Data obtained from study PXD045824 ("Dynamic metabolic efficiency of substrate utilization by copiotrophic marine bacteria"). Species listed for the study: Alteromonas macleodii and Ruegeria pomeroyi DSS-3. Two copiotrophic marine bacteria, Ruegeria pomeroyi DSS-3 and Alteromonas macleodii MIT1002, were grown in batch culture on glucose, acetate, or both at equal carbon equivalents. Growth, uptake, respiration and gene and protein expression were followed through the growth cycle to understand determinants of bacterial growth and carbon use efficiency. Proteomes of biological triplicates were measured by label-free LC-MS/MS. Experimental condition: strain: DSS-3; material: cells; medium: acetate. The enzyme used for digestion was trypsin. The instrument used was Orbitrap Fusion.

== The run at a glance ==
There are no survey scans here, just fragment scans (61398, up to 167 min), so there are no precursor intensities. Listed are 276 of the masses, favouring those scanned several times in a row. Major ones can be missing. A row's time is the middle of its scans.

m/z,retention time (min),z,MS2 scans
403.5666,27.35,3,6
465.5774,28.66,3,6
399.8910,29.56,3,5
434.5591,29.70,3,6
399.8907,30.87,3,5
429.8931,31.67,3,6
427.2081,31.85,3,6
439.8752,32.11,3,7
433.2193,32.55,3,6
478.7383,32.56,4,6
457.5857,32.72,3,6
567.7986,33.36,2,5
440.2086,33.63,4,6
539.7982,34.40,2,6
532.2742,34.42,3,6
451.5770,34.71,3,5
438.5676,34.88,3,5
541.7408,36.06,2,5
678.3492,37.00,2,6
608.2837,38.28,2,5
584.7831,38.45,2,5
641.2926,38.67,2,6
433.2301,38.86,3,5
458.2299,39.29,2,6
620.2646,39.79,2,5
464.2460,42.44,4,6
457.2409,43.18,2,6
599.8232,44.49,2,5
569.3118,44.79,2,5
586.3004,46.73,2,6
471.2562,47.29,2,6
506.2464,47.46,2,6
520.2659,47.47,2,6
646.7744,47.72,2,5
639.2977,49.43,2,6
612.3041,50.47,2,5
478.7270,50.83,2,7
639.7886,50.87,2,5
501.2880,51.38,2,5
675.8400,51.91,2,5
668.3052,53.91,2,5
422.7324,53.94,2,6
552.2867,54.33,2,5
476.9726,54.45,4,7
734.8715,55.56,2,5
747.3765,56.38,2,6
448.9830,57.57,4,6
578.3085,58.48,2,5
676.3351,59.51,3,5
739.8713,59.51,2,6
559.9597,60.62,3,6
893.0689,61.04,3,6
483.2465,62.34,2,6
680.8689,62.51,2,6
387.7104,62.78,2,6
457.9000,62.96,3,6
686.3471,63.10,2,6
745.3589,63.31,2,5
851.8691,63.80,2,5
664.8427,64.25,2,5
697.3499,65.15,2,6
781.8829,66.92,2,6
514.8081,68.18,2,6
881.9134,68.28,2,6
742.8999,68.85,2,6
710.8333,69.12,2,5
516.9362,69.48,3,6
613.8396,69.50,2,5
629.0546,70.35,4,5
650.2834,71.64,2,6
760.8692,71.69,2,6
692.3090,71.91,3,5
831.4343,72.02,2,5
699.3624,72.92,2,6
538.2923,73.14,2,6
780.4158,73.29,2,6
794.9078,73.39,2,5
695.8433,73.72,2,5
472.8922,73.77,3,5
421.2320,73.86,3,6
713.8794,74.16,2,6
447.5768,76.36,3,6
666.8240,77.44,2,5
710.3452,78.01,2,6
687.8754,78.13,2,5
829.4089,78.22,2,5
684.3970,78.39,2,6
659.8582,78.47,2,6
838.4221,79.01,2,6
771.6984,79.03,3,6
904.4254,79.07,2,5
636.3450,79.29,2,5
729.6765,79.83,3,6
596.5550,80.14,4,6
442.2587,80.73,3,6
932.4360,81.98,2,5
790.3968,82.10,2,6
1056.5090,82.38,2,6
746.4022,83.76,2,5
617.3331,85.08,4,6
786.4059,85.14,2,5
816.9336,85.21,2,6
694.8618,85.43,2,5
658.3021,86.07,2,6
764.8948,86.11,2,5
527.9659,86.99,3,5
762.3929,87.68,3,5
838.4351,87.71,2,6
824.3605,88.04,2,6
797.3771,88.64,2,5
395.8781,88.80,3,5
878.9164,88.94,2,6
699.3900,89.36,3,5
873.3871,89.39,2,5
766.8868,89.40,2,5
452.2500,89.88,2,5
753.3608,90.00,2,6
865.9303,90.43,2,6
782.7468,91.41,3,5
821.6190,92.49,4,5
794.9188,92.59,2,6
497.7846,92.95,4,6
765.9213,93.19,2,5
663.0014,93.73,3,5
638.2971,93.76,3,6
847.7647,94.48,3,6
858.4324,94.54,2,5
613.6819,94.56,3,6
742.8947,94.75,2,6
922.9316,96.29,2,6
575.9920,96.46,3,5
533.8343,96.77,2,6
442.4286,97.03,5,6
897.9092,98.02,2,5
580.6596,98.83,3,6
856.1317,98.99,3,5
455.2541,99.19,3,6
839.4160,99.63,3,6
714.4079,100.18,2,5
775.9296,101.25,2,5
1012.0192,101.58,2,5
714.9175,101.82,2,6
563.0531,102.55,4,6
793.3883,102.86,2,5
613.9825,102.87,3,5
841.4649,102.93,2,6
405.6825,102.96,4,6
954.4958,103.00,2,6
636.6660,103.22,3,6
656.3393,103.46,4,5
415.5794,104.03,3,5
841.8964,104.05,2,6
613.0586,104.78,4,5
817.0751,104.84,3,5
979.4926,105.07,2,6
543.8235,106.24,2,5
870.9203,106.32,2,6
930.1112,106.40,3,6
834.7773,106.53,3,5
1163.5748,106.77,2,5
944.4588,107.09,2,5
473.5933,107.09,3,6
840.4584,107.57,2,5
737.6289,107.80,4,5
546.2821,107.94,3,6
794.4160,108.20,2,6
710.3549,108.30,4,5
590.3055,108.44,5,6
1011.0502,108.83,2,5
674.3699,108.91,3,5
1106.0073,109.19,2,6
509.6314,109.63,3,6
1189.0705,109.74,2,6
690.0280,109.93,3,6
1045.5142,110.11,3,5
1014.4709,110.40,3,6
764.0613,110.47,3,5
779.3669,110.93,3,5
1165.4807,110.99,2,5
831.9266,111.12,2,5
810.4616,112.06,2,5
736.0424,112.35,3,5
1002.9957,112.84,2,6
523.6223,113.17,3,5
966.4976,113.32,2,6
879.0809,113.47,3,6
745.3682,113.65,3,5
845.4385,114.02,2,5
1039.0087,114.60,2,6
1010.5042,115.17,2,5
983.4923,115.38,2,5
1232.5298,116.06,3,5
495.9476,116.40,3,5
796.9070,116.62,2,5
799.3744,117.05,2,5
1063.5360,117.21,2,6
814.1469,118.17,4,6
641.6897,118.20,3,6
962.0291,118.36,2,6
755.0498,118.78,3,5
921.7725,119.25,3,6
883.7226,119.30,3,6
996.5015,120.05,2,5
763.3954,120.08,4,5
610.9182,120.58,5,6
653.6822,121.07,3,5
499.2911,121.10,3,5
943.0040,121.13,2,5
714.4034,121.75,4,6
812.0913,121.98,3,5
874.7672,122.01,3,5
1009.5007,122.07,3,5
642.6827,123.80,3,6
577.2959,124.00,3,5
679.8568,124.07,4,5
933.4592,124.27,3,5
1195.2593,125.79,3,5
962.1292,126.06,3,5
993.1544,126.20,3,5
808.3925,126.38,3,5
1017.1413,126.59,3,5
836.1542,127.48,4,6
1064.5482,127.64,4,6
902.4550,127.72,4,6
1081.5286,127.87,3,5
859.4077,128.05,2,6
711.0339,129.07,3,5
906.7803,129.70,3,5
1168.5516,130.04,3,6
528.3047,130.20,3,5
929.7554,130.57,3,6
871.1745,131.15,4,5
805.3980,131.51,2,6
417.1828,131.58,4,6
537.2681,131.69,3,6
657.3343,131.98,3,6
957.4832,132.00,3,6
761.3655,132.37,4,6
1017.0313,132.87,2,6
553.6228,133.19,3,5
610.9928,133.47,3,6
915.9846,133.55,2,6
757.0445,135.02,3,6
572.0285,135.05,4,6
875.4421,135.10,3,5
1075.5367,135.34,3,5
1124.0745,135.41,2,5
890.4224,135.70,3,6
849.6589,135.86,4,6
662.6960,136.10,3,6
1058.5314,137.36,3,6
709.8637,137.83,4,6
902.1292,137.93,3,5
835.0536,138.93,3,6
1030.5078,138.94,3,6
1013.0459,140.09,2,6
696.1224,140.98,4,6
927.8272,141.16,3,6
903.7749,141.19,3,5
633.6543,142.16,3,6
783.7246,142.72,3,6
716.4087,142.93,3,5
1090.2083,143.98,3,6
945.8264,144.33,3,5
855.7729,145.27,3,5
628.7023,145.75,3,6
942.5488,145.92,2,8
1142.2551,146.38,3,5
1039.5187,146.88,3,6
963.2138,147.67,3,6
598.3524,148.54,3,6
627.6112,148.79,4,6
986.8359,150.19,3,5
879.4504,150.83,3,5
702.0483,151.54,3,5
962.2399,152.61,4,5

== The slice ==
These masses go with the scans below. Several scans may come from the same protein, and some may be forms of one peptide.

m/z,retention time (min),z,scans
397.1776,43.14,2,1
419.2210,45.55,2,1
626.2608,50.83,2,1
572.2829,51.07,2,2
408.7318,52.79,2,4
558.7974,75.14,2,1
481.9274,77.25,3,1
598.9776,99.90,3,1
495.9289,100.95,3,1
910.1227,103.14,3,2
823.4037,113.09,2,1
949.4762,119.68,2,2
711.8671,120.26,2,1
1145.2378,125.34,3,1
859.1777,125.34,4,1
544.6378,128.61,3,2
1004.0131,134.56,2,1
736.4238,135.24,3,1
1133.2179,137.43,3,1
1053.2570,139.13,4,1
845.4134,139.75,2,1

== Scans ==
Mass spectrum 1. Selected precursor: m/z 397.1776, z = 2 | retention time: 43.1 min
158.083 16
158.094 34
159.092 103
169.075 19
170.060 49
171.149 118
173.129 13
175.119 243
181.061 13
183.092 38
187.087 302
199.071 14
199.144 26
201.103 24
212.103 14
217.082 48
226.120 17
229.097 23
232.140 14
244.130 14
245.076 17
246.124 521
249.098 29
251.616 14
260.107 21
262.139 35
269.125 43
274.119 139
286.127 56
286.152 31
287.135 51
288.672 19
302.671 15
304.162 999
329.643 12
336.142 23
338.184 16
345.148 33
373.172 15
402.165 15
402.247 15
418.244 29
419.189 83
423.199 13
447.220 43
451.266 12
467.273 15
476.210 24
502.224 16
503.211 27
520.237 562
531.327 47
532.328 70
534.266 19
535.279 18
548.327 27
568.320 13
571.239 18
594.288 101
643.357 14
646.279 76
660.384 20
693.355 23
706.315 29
Assignments: no ion series assigned
Peptide call: unassigned

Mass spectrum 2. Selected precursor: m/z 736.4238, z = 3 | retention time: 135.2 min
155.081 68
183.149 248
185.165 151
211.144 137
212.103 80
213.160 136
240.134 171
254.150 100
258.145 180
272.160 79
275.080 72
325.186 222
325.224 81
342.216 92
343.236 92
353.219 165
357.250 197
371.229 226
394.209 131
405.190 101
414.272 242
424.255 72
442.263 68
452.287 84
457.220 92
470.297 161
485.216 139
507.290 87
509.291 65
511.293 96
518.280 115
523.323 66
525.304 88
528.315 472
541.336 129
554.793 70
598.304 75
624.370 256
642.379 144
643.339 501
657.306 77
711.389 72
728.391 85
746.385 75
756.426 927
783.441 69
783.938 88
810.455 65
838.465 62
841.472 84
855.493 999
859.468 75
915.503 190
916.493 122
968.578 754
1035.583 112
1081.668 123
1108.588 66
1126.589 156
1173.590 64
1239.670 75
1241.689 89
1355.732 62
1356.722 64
Assignments: [(357.250, "y3 +PIK"), (414.272, "y4 +G"), (528.315, "y5 +N"), (643.339, "y6 +D"), (756.426, "y7 +L"), (855.493, "y8 +V"), (968.578, "y9 +L"), (1081.668, "y10 +L"), (1241.689, "y11 +C[+57.0215]"), (1355.732, "y12 +N"), (783.441, "y14^2 +PL"), (258.145, "b3 +VGT"), (371.229, "b4 +L"), (470.297, "b5 +V"), (541.336, "b6 +A"), (642.379, "b7 +T"), (1126.589, "b11"), (1239.670, "b12 +L"), (511.293, "y5-NH3"), (838.465, "y8-NH3"), (240.134, "b3-H2O"), (353.219, "b4-H2O"), (452.287, "b5-H2O"), (523.323, "b6-H2O"), (624.370, "b7-H2O"), (1108.588, "b11-H2O"), (343.236, "a4"), (155.081, "internal-GP"), (183.149, "internal-PL-CO"), (185.165, "internal-LV-CO"), (211.144, "internal-PL"), (213.160, "internal-LV"), (254.150, "internal-GTL-H2O"), (272.160, "internal-GTL"), (275.080, "internal-NC[+57.0215]"), (325.186, "internal-PLN"), (485.216, "internal-PLNC[+57.0215]"), (598.304, "internal-PLNC[+57.0215]L"), (711.389, "internal-PLNC[+57.0215]LL"), (783.938, "y14^2+i")]
Peptide call: VGTLVATPLNC[+57.0215]LLVLDNGPIK (highly likely, 90%)

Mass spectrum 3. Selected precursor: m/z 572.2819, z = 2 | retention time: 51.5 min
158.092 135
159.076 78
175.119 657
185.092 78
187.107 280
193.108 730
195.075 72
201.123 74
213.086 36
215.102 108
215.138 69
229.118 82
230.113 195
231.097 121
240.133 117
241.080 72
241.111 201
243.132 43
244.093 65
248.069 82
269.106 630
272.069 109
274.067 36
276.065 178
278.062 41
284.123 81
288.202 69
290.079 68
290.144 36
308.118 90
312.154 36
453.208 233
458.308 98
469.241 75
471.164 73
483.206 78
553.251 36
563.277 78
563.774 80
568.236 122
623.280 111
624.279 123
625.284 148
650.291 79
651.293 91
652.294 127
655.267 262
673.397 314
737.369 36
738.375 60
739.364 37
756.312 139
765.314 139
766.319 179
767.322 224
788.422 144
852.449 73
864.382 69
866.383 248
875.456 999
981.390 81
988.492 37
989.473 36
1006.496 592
Assignments: [(175.119, "y1 +R"), (288.202, "y2 +L"), (673.397, "y6"), (788.422, "y7 +D"), (875.456, "y8 +S"), (1006.496, "y9 +M"), (269.106, "b2 +HM"), (471.164, "b4 +SD"), (158.092, "y1-NH3"), (988.492, "y9-H2O"), (989.473, "y9-NH3"), (241.111, "a2"), (563.277, "precursor-H2O^2"), (201.123, "internal-SL"), (563.774, "precursor-H2O^2+i")]
Peptide call: HMSDAVQSLR (almost certain, 99%)

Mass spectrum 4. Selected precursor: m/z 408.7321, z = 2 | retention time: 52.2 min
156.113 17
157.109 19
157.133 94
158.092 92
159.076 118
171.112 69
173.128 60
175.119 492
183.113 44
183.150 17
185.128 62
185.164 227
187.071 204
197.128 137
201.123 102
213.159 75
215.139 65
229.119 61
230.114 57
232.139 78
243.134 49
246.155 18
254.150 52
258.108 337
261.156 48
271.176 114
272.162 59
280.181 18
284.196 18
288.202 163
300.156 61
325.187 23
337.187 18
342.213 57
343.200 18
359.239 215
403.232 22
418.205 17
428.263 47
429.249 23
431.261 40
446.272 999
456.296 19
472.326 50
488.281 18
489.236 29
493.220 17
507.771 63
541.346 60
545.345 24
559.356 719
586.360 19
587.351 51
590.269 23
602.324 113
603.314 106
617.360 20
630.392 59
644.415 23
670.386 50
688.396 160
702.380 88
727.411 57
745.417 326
Assignments: [(175.119, "y1 +R"), (288.202, "y2 +I"), (359.239, "y3 +A"), (446.272, "y4 +S"), (559.356, "y5 +L"), (280.181, "y5^2"), (688.396, "y6 +E"), (745.417, "y7 +G"), (258.108, "b3 +AGE"), (157.109, "y1-H2O"), (158.092, "y1-NH3"), (271.176, "y2-NH3"), (342.213, "y3-NH3"), (428.263, "y4-H2O"), (429.249, "y4-NH3"), (541.346, "y5-H2O"), (670.386, "y6-H2O"), (727.411, "y7-H2O"), (230.114, "a3"), (157.133, "internal-AI-CO"), (159.076, "internal-SA"), (173.128, "internal-LS-CO"), (183.113, "internal-LS-H2O"), (185.128, "internal-AI"), (187.071, "internal-GE"), (201.123, "internal-LS"), (215.139, "internal-EL-CO"), (243.134, "internal-EL"), (254.150, "internal-LSA-H2O"), (272.162, "internal-LSA"), (300.156, "internal-GEL")]
Peptide call: AGELSAIR (almost certain, 99%)

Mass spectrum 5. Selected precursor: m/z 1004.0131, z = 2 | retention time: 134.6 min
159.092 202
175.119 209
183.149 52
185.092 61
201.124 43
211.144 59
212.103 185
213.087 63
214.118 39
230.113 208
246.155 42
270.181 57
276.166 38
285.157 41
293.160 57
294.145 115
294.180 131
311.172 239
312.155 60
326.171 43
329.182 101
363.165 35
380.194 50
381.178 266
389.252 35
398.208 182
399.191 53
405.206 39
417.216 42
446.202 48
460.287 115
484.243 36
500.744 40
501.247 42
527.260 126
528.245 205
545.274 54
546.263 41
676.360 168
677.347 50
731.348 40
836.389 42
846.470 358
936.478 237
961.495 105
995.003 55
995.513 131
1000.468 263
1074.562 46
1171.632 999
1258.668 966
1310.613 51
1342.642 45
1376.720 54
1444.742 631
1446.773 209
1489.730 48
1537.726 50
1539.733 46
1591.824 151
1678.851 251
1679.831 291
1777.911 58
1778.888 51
Assignments: [(175.119, "y1 +R"), (389.252, "y3 +TL"), (460.287, "y4 +A"), (676.360, "y6 +SE"), (846.470, "y8 +AV"), (961.495, "y9 +D"), (1171.632, "y11 +PL"), (1258.668, "y12 +S"), (1444.742, "y13 +W"), (1591.824, "y14 +F"), (1678.851, "y15 +S"), (1777.911, "y16 +V"), (230.113, "b2 +QT"), (329.182, "b3 +V"), (836.389, "b7"), (212.103, "b2-H2O"), (213.087, "b2-NH3"), (311.172, "b3-H2O"), (312.155, "b3-NH3"), (398.208, "b4-H2O"), (399.191, "b4-NH3"), (545.274, "b5-H2O"), (546.263, "b5-NH3"), (731.348, "b6-H2O"), (995.003, "precursor-H2O^2"), (995.513, "precursor-NH3^2"), (183.149, "internal-PL-CO"), (185.092, "internal-SP"), (201.124, "internal-TV"), (211.144, "internal-PL"), (326.171, "internal-PLD"), (159.092, "immonium W")]
Peptide call: QTVSFWSPLDAVSEATLR (almost certain, 99%)

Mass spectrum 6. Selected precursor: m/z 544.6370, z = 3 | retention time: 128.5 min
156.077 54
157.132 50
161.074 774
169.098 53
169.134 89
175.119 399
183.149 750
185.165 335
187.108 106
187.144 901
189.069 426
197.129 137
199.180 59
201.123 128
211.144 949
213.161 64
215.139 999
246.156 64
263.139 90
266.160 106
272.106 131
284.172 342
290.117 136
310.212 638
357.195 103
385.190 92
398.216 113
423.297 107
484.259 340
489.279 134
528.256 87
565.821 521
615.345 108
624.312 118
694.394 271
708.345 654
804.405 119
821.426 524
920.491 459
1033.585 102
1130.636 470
Assignments: [(284.172, "y2 +HK"), (398.216, "y3 +N"), (708.345, "y5 +YF"), (821.426, "y6 +L"), (920.491, "y7 +V"), (1033.585, "y8 +L"), (1130.636, "y9 +P"), (565.821, "y9^2"), (189.069, "b2 +GM"), (290.117, "b3 +T"), (266.160, "y2-H2O"), (528.256, "y4-NH3"), (804.405, "y6-NH3"), (272.106, "b3-H2O"), (385.190, "b4-H2O"), (484.259, "b5-H2O"), (694.394, "b7-H2O"), (161.074, "a2"), (169.134, "internal-VP-CO"), (183.149, "internal-PL-CO"), (185.165, "internal-LV-CO"), (187.144, "internal-TL-CO"), (197.129, "internal-VP"), (211.144, "internal-PL"), (213.161, "internal-LV"), (215.139, "internal-TL"), (310.212, "internal-LVP"), (423.297, "internal-LVPL")]
Peptide call: GMTLVPLVLYFNHK (almost certain, 99%)

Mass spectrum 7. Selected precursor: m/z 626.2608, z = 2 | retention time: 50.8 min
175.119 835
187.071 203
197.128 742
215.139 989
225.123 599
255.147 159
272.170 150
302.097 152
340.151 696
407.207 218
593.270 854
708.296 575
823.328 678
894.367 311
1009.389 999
Assignments: [(175.119, "y1 +R"), (407.207, "y3 +MT"), (593.270, "y5 +GE"), (708.296, "y6 +D"), (823.328, "y7 +D"), (894.367, "y8 +A"), (1009.389, "y9 +D"), (225.123, "b2-H2O"), (340.151, "b3-H2O"), (215.139, "a2"), (187.071, "internal-DA"), (302.097, "internal-DAD")]
Peptide call: ELDADDGEMTR (almost certain, 99%)

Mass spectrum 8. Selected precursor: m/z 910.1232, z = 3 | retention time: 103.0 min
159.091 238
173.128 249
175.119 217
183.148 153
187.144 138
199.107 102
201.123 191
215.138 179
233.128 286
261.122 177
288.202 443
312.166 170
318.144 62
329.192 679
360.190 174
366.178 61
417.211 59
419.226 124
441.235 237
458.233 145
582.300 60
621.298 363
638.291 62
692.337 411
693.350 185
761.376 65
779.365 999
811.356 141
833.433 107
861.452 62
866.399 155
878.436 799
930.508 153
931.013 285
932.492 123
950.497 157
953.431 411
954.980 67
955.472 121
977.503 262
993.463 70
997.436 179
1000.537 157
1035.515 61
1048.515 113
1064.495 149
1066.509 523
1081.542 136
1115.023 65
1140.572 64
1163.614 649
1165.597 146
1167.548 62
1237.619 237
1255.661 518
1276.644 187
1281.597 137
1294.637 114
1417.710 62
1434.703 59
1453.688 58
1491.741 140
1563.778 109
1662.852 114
Assignments: [(175.119, "y1 +R"), (329.192, "y3 +PG"), (458.233, "y4 +E"), (621.298, "y5 +Y"), (692.337, "y6 +A"), (779.365, "y7 +S"), (878.436, "y8 +V"), (977.503, "y9 +V"), (1140.572, "y10 +Y"), (1237.619, "y11 +P"), (1294.637, "y12 +G"), (1662.852, "y16"), (201.123, "b2 +SL"), (953.431, "b9"), (1066.509, "b10 +I"), (1276.644, "b12 +PI"), (1434.703, "b14 +GT"), (1491.741, "b15 +G"), (312.166, "y3-NH3"), (1048.515, "b10-H2O"), (1417.710, "b14-NH3"), (173.128, "a2"), (233.128, "internal-PY-CO"), (261.122, "internal-PY"), (318.144, "internal-GPY"), (360.190, "internal-PYV"), (366.178, "internal-IHD"), (417.211, "internal-GPYV")]
Peptide call: SLSEGNIHDIPIGTGPYVVSAYEPGR (almost certain, 99%)

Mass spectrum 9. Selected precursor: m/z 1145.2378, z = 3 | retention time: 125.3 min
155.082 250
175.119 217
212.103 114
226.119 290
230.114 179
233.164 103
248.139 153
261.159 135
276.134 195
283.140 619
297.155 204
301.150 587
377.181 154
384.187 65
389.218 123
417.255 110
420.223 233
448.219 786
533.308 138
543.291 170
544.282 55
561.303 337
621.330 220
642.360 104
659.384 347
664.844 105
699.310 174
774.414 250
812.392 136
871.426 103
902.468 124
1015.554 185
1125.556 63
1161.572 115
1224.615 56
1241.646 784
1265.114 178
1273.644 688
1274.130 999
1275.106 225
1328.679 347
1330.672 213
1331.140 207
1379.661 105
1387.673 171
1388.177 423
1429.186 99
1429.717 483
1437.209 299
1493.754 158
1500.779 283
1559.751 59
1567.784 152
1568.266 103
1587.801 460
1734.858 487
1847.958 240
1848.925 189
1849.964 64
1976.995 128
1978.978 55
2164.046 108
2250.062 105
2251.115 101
Assignments: [(175.119, "y1 +R"), (417.255, "y3 +NK"), (659.384, "y5 +EL"), (902.468, "y7 +QD"), (1015.554, "y8 +L"), (1241.646, "y10 +PE"), (621.330, "y10^2"), (1328.679, "y11 +S"), (664.844, "y11^2"), (1429.717, "y12 +T"), (1500.779, "y13 +A"), (1587.801, "y14 +S"), (1734.858, "y15 +F"), (1847.958, "y16 +I"), (1976.995, "y17 +E"), (1125.556, "y19^2 +SW"), (1387.673, "y24^2"), (1437.209, "y25^2 +V"), (1493.754, "y26^2 +I"), (301.150, "b3 +ATQ"), (448.219, "b4 +F"), (561.303, "b5 +I"), (774.414, "b7 +VN"), (1224.615, "y10-NH3"), (1265.114, "y22-NH3^2"), (155.082, "b2-H2O"), (283.140, "b3-H2O"), (543.291, "b5-H2O"), (544.282, "b5-NH3"), (642.360, "b6-H2O"), (871.426, "b8-NH3"), (420.223, "a4"), (533.308, "a5"), (212.103, "internal-NP"), (226.119, "internal-PQ"), (230.114, "internal-TQ"), (233.164, "internal-FI-CO"), (248.139, "internal-QF-CO"), (261.159, "internal-FI"), (276.134, "internal-QF"), (297.155, "internal-PQA"), (377.181, "internal-TQF"), (384.187, "internal-PQAS"), (389.218, "internal-QFI"), (699.310, "internal-PQASWE"), (1388.177, "y24^2+i")]
Peptide call: ATQFIVNNPQASWEIFSATSPELQDELNKR (almost certain, 99%)

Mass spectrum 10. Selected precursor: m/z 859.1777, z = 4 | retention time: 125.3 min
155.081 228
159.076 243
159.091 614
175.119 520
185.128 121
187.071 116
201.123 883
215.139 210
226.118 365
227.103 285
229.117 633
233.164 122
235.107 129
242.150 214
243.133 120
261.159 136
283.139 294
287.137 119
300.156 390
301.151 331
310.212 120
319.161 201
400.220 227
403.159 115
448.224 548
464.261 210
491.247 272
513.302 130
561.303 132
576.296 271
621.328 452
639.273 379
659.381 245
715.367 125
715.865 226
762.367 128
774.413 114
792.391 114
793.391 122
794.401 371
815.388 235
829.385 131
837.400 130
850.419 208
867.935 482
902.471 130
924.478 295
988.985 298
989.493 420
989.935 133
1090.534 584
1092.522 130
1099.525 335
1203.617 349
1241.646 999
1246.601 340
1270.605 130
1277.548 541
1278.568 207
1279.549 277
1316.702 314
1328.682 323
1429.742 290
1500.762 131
Same neutral mass as scan 9, at another charge and at about the same time. The peaks in common include scan 9's y1, y5, y7, y10, y10^2, y11, y12 and y13.
Assignments: [(175.119, "y1 +R"), (659.381, "y5"), (902.471, "y7 +QD"), (1241.646, "y10 +PEL"), (621.328, "y10^2"), (1328.682, "y11 +S"), (1429.742, "y12 +T"), (715.367, "y12^2"), (1500.762, "y13 +A"), (794.401, "y14^2 +S"), (867.935, "y15^2 +F"), (924.478, "y16^2 +I"), (301.151, "b3 +ATQ"), (448.224, "b4 +F"), (561.303, "b5 +I"), (774.413, "b7 +VN"), (155.081, "b2-H2O"), (283.139, "b3-H2O"), (287.137, "internal-QAS"), (403.159, "internal-SWE"), (159.091, "immonium W")]
Peptide call: ATQFIVNNPQASWEIFSATSPELQDELNKR (almost certain, 99%)
Probable second peptide in the scan: DIAYGLYEITGTPEEC[+57.0215]WASVGDK (3+, m/z 858.73): b2 229.117, b3 300.156, y3 319.161, y6 576.296, y11 1277.548

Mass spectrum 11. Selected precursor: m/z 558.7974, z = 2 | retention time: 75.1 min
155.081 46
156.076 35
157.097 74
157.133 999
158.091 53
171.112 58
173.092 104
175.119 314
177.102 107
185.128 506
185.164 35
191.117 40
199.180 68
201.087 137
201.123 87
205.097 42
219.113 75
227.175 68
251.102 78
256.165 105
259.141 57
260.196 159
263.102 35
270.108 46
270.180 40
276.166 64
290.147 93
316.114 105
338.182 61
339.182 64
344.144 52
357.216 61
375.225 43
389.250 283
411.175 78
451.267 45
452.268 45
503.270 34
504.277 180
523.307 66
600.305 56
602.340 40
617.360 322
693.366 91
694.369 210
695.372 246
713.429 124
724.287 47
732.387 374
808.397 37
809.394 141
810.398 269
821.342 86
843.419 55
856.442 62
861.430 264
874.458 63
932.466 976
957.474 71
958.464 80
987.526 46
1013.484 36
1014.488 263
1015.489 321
Assignments: [(175.119, "y1 +R"), (276.166, "y2 +T"), (389.250, "y3 +L"), (504.277, "y4 +D"), (617.360, "y5 +I"), (732.387, "y6 +D"), (861.430, "y7 +E"), (932.466, "y8 +A"), (185.128, "b2 +AI"), (256.165, "b3 +A"), (158.091, "y1-NH3"), (259.141, "y2-NH3"), (843.419, "y7-H2O"), (157.133, "a2"), (173.092, "internal-AE-CO"), (201.087, "internal-AE"), (316.114, "internal-AED"), (344.144, "internal-DID")]
Peptide call: AIAEDIDLTR (almost certain, 99%)

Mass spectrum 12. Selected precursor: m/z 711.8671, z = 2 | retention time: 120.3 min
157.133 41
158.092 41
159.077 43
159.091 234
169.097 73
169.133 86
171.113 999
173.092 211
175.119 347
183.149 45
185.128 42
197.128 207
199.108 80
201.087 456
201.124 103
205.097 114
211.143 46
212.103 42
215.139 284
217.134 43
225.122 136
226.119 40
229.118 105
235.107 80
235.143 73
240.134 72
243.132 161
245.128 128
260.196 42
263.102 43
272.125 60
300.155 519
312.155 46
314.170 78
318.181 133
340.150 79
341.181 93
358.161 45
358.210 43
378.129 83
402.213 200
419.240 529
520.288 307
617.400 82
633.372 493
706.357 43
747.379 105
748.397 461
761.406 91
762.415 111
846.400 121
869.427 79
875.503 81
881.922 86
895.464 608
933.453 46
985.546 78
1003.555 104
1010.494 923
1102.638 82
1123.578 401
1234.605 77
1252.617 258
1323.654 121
Assignments: [(175.119, "y1 +R"), (419.240, "y3 +PF"), (520.288, "y4 +T"), (633.372, "y5 +L"), (748.397, "y6 +D"), (895.464, "y7 +F"), (1010.494, "y8 +D"), (1123.578, "y9 +L"), (1252.617, "y10 +E"), (1323.654, "y11 +A"), (171.113, "b2 +VA"), (300.155, "b3 +E"), (158.092, "y1-NH3"), (402.213, "y3-NH3"), (1234.605, "y10-H2O"), (173.092, "internal-AE-CO"), (197.128, "internal-LT-H2O"), (199.108, "internal-TP"), (201.087, "internal-AE"), (201.124, "internal-LD-CO"), (215.139, "internal-LT"), (217.134, "internal-PF-CO"), (225.122, "internal-EL-H2O"), (229.118, "internal-LD"), (235.107, "internal-DF-CO"), (243.132, "internal-EL"), (245.128, "internal-PF"), (263.102, "internal-DF"), (314.170, "internal-AEL"), (340.150, "internal-ELD-H2O"), (358.161, "internal-ELD"), (378.129, "internal-DFD")]
Peptide call: VAELDFDLTPFR (almost certain, 99%)

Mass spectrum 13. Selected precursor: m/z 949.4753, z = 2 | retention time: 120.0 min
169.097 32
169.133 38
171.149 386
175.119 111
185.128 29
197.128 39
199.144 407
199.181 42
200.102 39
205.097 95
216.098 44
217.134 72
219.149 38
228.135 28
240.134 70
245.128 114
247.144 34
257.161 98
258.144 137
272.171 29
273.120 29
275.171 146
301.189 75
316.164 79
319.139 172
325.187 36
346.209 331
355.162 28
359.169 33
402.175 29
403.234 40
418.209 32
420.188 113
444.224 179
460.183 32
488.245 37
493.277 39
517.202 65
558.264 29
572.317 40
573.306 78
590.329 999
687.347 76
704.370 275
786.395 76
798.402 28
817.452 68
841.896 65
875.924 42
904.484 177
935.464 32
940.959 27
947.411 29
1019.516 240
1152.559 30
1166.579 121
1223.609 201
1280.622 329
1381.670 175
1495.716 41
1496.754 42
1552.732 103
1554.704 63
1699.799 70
Assignments: [(275.171, "y2 +QK"), (493.277, "y4 +FA"), (590.329, "y5 +P"), (704.370, "y6 +N"), (817.452, "y7 +L"), (904.484, "y8 +S"), (1019.516, "y9 +D"), (1166.579, "y10 +F"), (1223.609, "y11 +G"), (1280.622, "y12 +G"), (1381.670, "y13 +T"), (1495.716, "y14 +N"), (1699.799, "y16 +FG"), (199.144, "b2 +VV"), (346.209, "b3 +F"), (403.234, "b4 +G"), (1552.732, "b15"), (257.161, "y2-H2O"), (258.144, "y2-NH3"), (573.306, "y5-NH3"), (687.347, "y6-NH3"), (841.896, "y16-NH3^2"), (171.149, "a2"), (940.959, "precursor-NH3^2"), (200.102, "internal-AQ"), (205.097, "internal-FG"), (216.098, "internal-NT"), (217.134, "internal-PF-CO"), (219.149, "internal-VF-CO"), (228.135, "internal-LN"), (245.128, "internal-PF"), (247.144, "internal-VF"), (273.120, "internal-GNT"), (316.164, "internal-PFA"), (319.139, "internal-FGN"), (325.187, "internal-LNP"), (359.169, "internal-NPF"), (418.209, "internal-VFGN"), (420.188, "internal-FGNT"), (444.224, "internal-PFAQ")]
Peptide call: VVFGNTGGFDSLNPFAQK (almost certain, 99%)

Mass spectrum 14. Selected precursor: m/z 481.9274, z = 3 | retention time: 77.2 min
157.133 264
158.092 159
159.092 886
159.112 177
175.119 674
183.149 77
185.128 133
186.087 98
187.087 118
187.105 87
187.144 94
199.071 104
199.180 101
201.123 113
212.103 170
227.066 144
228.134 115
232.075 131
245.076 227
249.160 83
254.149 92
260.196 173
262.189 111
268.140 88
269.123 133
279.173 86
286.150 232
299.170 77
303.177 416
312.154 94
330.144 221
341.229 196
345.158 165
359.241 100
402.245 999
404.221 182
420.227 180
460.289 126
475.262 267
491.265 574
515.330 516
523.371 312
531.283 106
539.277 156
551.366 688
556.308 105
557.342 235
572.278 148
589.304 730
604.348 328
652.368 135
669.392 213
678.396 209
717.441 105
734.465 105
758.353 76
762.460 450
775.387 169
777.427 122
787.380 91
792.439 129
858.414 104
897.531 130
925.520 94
Assignments: [(175.119, "y1 +R"), (303.177, "y2 +Q"), (404.221, "y3 +T"), (475.262, "y4 +A"), (589.304, "y5 +N"), (775.387, "y6 +W"), (556.308, "b5"), (669.392, "b6 +L"), (158.092, "y1-NH3"), (286.150, "y2-NH3"), (572.278, "y5-NH3"), (758.353, "y6-NH3"), (539.277, "b5-NH3"), (652.368, "b6-NH3"), (299.170, "internal-LAN"), (159.092, "immonium W")]
Peptide call: KELANLWNATQR (almost certain, 99%)
Probable second peptide in the scan: LARPLPNYLVQR (3+, m/z 480.62): b2 185.128, b3 341.229, y3 402.245, y4 515.330, b5 551.366, y5 678.396, b7 762.460, y6 792.439, b8 925.520

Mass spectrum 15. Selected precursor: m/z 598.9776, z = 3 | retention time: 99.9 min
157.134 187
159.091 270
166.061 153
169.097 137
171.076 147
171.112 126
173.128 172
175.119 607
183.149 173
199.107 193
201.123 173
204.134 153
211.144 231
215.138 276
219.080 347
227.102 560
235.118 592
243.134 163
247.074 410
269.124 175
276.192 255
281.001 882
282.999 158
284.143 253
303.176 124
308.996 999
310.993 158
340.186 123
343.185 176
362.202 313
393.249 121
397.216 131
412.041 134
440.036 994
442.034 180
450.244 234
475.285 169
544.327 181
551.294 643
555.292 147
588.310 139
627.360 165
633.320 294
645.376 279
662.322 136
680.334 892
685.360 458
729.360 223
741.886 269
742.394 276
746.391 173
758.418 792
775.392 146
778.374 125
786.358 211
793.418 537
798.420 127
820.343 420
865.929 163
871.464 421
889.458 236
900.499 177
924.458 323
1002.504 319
Assignments: [(175.119, "y1 +R"), (303.176, "y2 +Q"), (450.244, "y3 +F"), (551.294, "y4 +T"), (680.334, "y5 +E"), (793.418, "y6 +I"), (397.216, "y6^2"), (924.458, "y7 +M"), (235.118, "b2 +PH"), (544.327, "b5 +PLV"), (645.376, "b6 +T"), (871.464, "b8 +PE"), (1002.504, "b9 +M"), (662.322, "y5-H2O"), (627.360, "b6-H2O")]
Peptide call: PHPLVTPEMIETFQR (almost certain, 99%)

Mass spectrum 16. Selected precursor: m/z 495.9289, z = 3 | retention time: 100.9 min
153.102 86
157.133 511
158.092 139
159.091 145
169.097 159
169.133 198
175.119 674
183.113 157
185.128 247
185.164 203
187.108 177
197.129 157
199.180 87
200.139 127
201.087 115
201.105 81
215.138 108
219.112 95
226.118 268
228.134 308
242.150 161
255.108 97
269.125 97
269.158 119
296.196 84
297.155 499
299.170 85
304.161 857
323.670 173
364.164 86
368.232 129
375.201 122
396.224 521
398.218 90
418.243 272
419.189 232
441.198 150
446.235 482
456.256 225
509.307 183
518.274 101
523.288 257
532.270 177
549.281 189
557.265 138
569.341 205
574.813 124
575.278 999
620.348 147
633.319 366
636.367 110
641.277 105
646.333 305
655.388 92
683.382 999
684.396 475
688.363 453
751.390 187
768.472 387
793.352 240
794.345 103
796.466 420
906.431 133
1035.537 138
Assignments: [(175.119, "y1 +R"), (304.161, "y2 +E"), (419.189, "y3 +D"), (532.270, "y4 +L"), (633.319, "y5 +T"), (793.352, "y6 +C[+57.0215]"), (906.431, "y7 +L"), (185.128, "b2 +AL"), (158.092, "y1-NH3"), (157.133, "a2"), (226.118, "internal-PAG"), (228.134, "internal-GAV"), (297.155, "internal-PAGA"), (299.170, "internal-AGAV"), (396.224, "internal-PAGAV"), (509.307, "internal-PAGAVL")]
Peptide call: ALPAGAVLC[+57.0215]TLDER (almost certain, 98%)
Probable second peptide in the scan: DRLALNIIEAAER (3+, m/z 495.28): y3 375.201, y4 446.235, b4 456.256, b5 569.341, y5 575.278, b6 683.382, y6 688.363, b7 796.466

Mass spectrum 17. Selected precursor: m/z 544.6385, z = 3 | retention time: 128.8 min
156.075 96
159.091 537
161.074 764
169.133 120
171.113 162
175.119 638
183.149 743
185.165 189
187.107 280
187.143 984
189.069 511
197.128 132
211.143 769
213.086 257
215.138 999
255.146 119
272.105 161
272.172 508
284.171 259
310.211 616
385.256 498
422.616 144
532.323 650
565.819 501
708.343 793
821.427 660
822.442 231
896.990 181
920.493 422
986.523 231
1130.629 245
Same precursor as scan 6 and at about the same time. The peaks in common include that scan's b2, y2, y5, y6, y7, y9 and y9^2.
Assignments: [(284.171, "y2 +HK"), (708.343, "y5 +YFN"), (821.427, "y6 +L"), (920.493, "y7 +V"), (1130.629, "y9 +PL"), (565.819, "y9^2"), (189.069, "b2 +GM"), (272.105, "b3-H2O"), (161.074, "a2"), (310.211, "internal-LVP")]
Peptide call: GMTLVPLVLYFNHK (highly likely, 90%)

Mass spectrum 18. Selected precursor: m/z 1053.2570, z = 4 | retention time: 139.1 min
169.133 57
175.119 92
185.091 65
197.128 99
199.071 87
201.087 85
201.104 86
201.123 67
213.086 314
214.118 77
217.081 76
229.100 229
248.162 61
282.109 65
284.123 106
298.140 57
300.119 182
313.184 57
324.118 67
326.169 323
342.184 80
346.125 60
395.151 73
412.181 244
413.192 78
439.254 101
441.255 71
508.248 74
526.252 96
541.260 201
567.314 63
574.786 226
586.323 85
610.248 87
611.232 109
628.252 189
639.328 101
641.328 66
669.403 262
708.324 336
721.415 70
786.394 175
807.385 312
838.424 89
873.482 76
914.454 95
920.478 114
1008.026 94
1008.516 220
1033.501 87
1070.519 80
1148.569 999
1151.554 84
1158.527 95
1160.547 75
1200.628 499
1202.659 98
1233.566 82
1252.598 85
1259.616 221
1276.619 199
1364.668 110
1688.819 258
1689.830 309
Assignments: no ion series assigned
Peptide call: not identified

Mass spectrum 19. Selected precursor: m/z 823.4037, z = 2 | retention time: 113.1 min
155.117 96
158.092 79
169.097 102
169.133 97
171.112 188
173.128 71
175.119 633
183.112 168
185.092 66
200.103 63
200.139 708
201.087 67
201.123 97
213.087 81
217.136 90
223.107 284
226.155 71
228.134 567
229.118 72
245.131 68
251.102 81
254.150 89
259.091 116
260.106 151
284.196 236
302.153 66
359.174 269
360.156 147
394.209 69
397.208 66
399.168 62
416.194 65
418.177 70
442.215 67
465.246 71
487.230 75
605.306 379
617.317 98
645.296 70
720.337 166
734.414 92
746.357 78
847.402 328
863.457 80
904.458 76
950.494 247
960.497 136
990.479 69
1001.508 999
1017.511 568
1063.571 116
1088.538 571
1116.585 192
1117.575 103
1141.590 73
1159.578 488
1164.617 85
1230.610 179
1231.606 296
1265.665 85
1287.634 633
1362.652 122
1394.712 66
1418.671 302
Assignments: [(175.119, "y1 +R"), (605.306, "y5"), (720.337, "y6 +D"), (904.458, "y8 +AI"), (1001.508, "y9 +P"), (1088.538, "y10 +S"), (1159.578, "y11 +A"), (1230.610, "y12 +A"), (1287.634, "y13 +G"), (1418.671, "y14 +M"), (228.134, "b2 +NL"), (359.174, "b3 +M"), (416.194, "b4 +G"), (487.230, "b5 +A"), (645.296, "b7 +AS"), (158.092, "y1-NH3"), (399.168, "b4-NH3"), (200.139, "a2"), (169.097, "internal-PA"), (185.092, "internal-SP"), (200.103, "internal-GAA"), (201.123, "internal-ID-CO"), (217.136, "internal-LM-CO"), (229.118, "internal-ID"), (245.131, "internal-LM"), (260.106, "internal-MGA"), (302.153, "internal-LMG"), (360.156, "internal-MID"), (397.208, "internal-PAID")]
Peptide call: NLMGAASPAIDAMIDR (almost certain, 99%)
Probable second peptide in the scan: SYETTLSEGLLFER (2+, m/z 822.91): b2 251.102, y6 734.414, y7 863.457, y8 950.494, y9 1063.571, y10 1164.617, y11 1265.665, y12 1394.712

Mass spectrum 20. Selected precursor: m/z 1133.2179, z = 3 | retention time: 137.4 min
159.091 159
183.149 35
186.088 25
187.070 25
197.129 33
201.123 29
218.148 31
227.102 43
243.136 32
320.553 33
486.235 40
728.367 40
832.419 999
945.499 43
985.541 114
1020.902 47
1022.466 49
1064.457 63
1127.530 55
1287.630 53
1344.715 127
Assignments: [(218.148, "y2 +AK"), (832.419, "y7"), (945.499, "y8 +I"), (1064.457, "b12"), (201.123, "y2-NH3"), (186.088, "internal-NA"), (187.070, "internal-AD"), (486.235, "internal-GELW"), (159.091, "immonium W")]
Peptide call: GGGSNIADSYAAVENGELWLVNAYIPPYEQAK at M+1 (about even, 50%) or GGGSNIADSYAAVEN[+0.9840]GELWLVNAYIPPYEQAK (less likely, 5%)

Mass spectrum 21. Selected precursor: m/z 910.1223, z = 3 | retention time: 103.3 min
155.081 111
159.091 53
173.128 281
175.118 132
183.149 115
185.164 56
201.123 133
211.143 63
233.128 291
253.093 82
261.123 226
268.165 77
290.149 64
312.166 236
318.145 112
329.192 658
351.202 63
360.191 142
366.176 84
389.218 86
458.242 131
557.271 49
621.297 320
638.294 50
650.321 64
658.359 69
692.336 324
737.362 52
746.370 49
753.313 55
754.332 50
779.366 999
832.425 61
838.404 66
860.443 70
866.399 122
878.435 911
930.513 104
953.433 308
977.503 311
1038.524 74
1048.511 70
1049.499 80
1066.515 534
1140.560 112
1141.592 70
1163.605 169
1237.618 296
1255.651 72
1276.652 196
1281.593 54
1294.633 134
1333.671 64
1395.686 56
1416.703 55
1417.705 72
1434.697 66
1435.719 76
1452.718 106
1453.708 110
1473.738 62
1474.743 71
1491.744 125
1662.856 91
The same precursor as scan 8 and at about the same time. Shared peaks include that scan's y6, y7, y8, y9, y10, y11, y12 and y16.
Assignments: [(175.118, "y1 +R"), (329.192, "y3 +PG"), (621.297, "y5 +YE"), (692.336, "y6 +A"), (779.366, "y7 +S"), (878.435, "y8 +V"), (977.503, "y9 +V"), (1140.560, "y10 +Y"), (1237.618, "y11 +P"), (1294.633, "y12 +G"), (1395.686, "y13 +T"), (1452.718, "y14 +G"), (1662.856, "y16 +PI"), (201.123, "b2 +SL"), (838.404, "b8"), (953.433, "b9 +D"), (1066.515, "b10 +I"), (1276.652, "b12 +PI"), (1333.671, "b13 +G"), (1491.744, "b15 +TG"), (746.370, "b15^2"), (312.166, "y3-NH3"), (1048.511, "b10-H2O"), (1416.703, "b14-H2O"), (1473.738, "b15-H2O"), (737.362, "b15-H2O^2"), (173.128, "a2"), (1038.524, "a10"), (155.081, "internal-GP"), (183.149, "internal-IP-CO"), (211.143, "internal-IP"), (233.128, "internal-PY-CO"), (253.093, "internal-HD"), (261.123, "internal-PY"), (268.165, "internal-PIG"), (318.145, "internal-GPY"), (360.191, "internal-PYV"), (366.176, "internal-IHD"), (1417.705, "b14-H2O+i"), (1474.743, "b15-H2O+i")]
Peptide call: SLSEGNIHDIPIGTGPYVVSAYEPGR (almost certain, 99%)

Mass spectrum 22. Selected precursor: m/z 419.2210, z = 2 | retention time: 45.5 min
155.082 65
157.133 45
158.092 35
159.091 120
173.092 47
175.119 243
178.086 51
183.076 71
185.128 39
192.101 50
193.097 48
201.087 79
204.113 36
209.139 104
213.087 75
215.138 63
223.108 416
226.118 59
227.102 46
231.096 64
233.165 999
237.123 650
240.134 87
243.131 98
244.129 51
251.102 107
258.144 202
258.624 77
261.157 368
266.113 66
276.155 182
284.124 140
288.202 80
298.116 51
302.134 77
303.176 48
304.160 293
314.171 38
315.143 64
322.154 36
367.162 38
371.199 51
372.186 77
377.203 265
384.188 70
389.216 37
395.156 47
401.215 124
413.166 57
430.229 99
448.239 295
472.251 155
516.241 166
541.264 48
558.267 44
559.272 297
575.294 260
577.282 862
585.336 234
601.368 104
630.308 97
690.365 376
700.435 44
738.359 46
Assignments: [(276.155, "y2 +EK"), (377.203, "y3 +T"), (448.239, "y4 +A"), (577.282, "y5 +E"), (690.365, "y6 +L"), (261.157, "b2 +FL"), (258.144, "y2-H2O"), (430.229, "y4-H2O"), (559.272, "y5-H2O"), (233.165, "a2"), (155.082, "internal-AT-H2O"), (173.092, "internal-AT"), (183.076, "internal-EA-H2O"), (201.087, "internal-EA"), (213.087, "internal-TE-H2O"), (215.138, "internal-LE-CO"), (231.096, "internal-TE"), (243.131, "internal-LE"), (284.124, "internal-EAT-H2O"), (302.134, "internal-EAT"), (314.171, "internal-LEA")]
Peptide call: FLEATEK (almost certain, 99%)

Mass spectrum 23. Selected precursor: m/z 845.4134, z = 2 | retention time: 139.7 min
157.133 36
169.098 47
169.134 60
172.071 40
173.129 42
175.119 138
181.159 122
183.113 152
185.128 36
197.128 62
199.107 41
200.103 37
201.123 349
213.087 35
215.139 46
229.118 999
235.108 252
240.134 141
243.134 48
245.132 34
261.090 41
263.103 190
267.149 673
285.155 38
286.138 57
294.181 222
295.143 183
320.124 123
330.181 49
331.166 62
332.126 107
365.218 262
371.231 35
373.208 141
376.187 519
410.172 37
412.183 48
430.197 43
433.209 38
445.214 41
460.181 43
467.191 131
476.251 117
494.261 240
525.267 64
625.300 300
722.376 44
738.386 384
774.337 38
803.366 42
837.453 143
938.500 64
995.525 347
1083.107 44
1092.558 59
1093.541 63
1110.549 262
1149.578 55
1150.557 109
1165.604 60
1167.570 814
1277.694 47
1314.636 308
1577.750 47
Assignments: [(294.181, "y2 +FK"), (365.218, "y3 +A"), (494.261, "y4 +E"), (625.300, "y5 +M"), (738.386, "y6 +L"), (837.453, "y7 +V"), (938.500, "y8 +T"), (995.525, "y9 +G"), (1110.549, "y10 +D"), (1167.570, "y11 +G"), (1314.636, "y12 +F"), (229.118, "b2 +ID"), (376.187, "b3 +F"), (476.251, "y4-H2O"), (201.123, "a2"), (235.108, "internal-DF-CO"), (245.132, "internal-LM"), (261.090, "internal-ME"), (263.103, "internal-DF"), (267.149, "internal-FF-CO"), (295.143, "internal-FF"), (320.124, "internal-FGD"), (332.126, "internal-MEA"), (371.231, "internal-GTVL"), (410.172, "internal-DFF"), (445.214, "internal-LMEA"), (467.191, "internal-DFFG")]
Peptide call: IDFFGDGTVLMEAFK (almost certain, 99%)

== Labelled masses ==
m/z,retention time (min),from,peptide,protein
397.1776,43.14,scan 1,unknown,-
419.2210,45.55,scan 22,FLEATEK,"ABC transporter, periplasmic substrate-binding protein (Q5LWK7)"
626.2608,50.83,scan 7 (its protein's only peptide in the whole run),ELDADDGEMTR,AMP-binding enzyme (Q5LNB6) (rests on one peptide)
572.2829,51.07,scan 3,HMSDAVQSLR,"Oxidoreductase, Gfo/Idh/MocA family (Q5LSD2)"
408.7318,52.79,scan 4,AGELSAIR,"ABC transporter, periplasmic substrate-binding protein (Q5LRQ9)"
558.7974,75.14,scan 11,AIAEDIDLTR,"Oxidoreductase, Gfo/Idh/MocA family (Q5LSD2)"
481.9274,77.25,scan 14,KELANLWNATQR,smpB
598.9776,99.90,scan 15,PHPLVTPEMIETFQR,Phytanoyl-CoA dioxygenase family protein (Q5LLM2)
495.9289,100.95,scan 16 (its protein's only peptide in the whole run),ALPAGAVLC[+57.0215]TLDER,rlmH (rests on one peptide)
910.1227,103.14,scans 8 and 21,SLSEGNIHDIPIGTGPYVVSAYEPGR,"ABC transporter, periplasmic substrate-binding protein (Q5LRQ9)"
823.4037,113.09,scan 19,NLMGAASPAIDAMIDR,"ABC transporter, periplasmic substrate-binding protein (Q5LRQ9)"
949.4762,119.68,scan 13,VVFGNTGGFDSLNPFAQK,"ABC transporter, periplasmic substrate-binding protein (Q5LRQ9)"
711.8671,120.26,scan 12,VAELDFDLTPFR,"ABC transporter, periplasmic substrate-binding protein (Q5LRQ9)"
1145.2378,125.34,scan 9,ATQFIVNNPQASWEIFSATSPELQDELNKR,"ABC transporter, periplasmic substrate-binding protein (Q5LWK7)"
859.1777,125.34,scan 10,ATQFIVNNPQASWEIFSATSPELQDELNKR,"ABC transporter, periplasmic substrate-binding protein (Q5LWK7)"
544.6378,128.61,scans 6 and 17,GMTLVPLVLYFNHK,smpB
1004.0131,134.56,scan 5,QTVSFWSPLDAVSEATLR,Phytanoyl-CoA dioxygenase family protein (Q5LLM2)
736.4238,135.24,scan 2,VGTLVATPLNC[+57.0215]LLVLDNGPIK,"ABC transporter, periplasmic substrate-binding protein (Q5LWK7)"
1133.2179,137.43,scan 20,GGGSNIADSYAAVENGELWLVNAYIPPYEQAK at M+1 (uncertain),"smpB, if the peptide is right"
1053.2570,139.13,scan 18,unknown,-
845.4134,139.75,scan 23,IDFFGDGTVLMEAFK,"ABC transporter, periplasmic substrate-binding protein (Q5LRQ9)"

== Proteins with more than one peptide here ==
- Scans 2, 9, 10 and 22: 3 peptides of ABC transporter, periplasmic substrate-binding protein (SPO0050, Q5LWK7). These scans cover residues 131-151 and 260-296 of its 346 residues.
- Scans 3 and 11: 2 peptides of Oxidoreductase, Gfo/Idh/MocA family (SPO1836, Q5LSD2). These scans cover residues 303-322 of its 342 residues.
- Scans 4, 8, 12, 13, 19, 21 and 23: 6 peptides of ABC transporter, periplasmic substrate-binding protein (SPO2066, Q5LRQ9). These scans cover residues 61-78, 205-230, 259-281, 483-494 and 521-536 of its 604 residues.
- Scans 5 and 15: 2 peptides of Phytanoyl-CoA dioxygenase family protein (SPOA0449, Q5LLM2). These scans cover residues 2-16 and 128-145 of its 265 residues.
- Scans 6, 14 and 17: 2 peptides of SsrA-binding protein (smpB, Q5LLW5). These scans cover residues 93-104 and 106-119 of its 158 residues. Scan 20 may belong here too.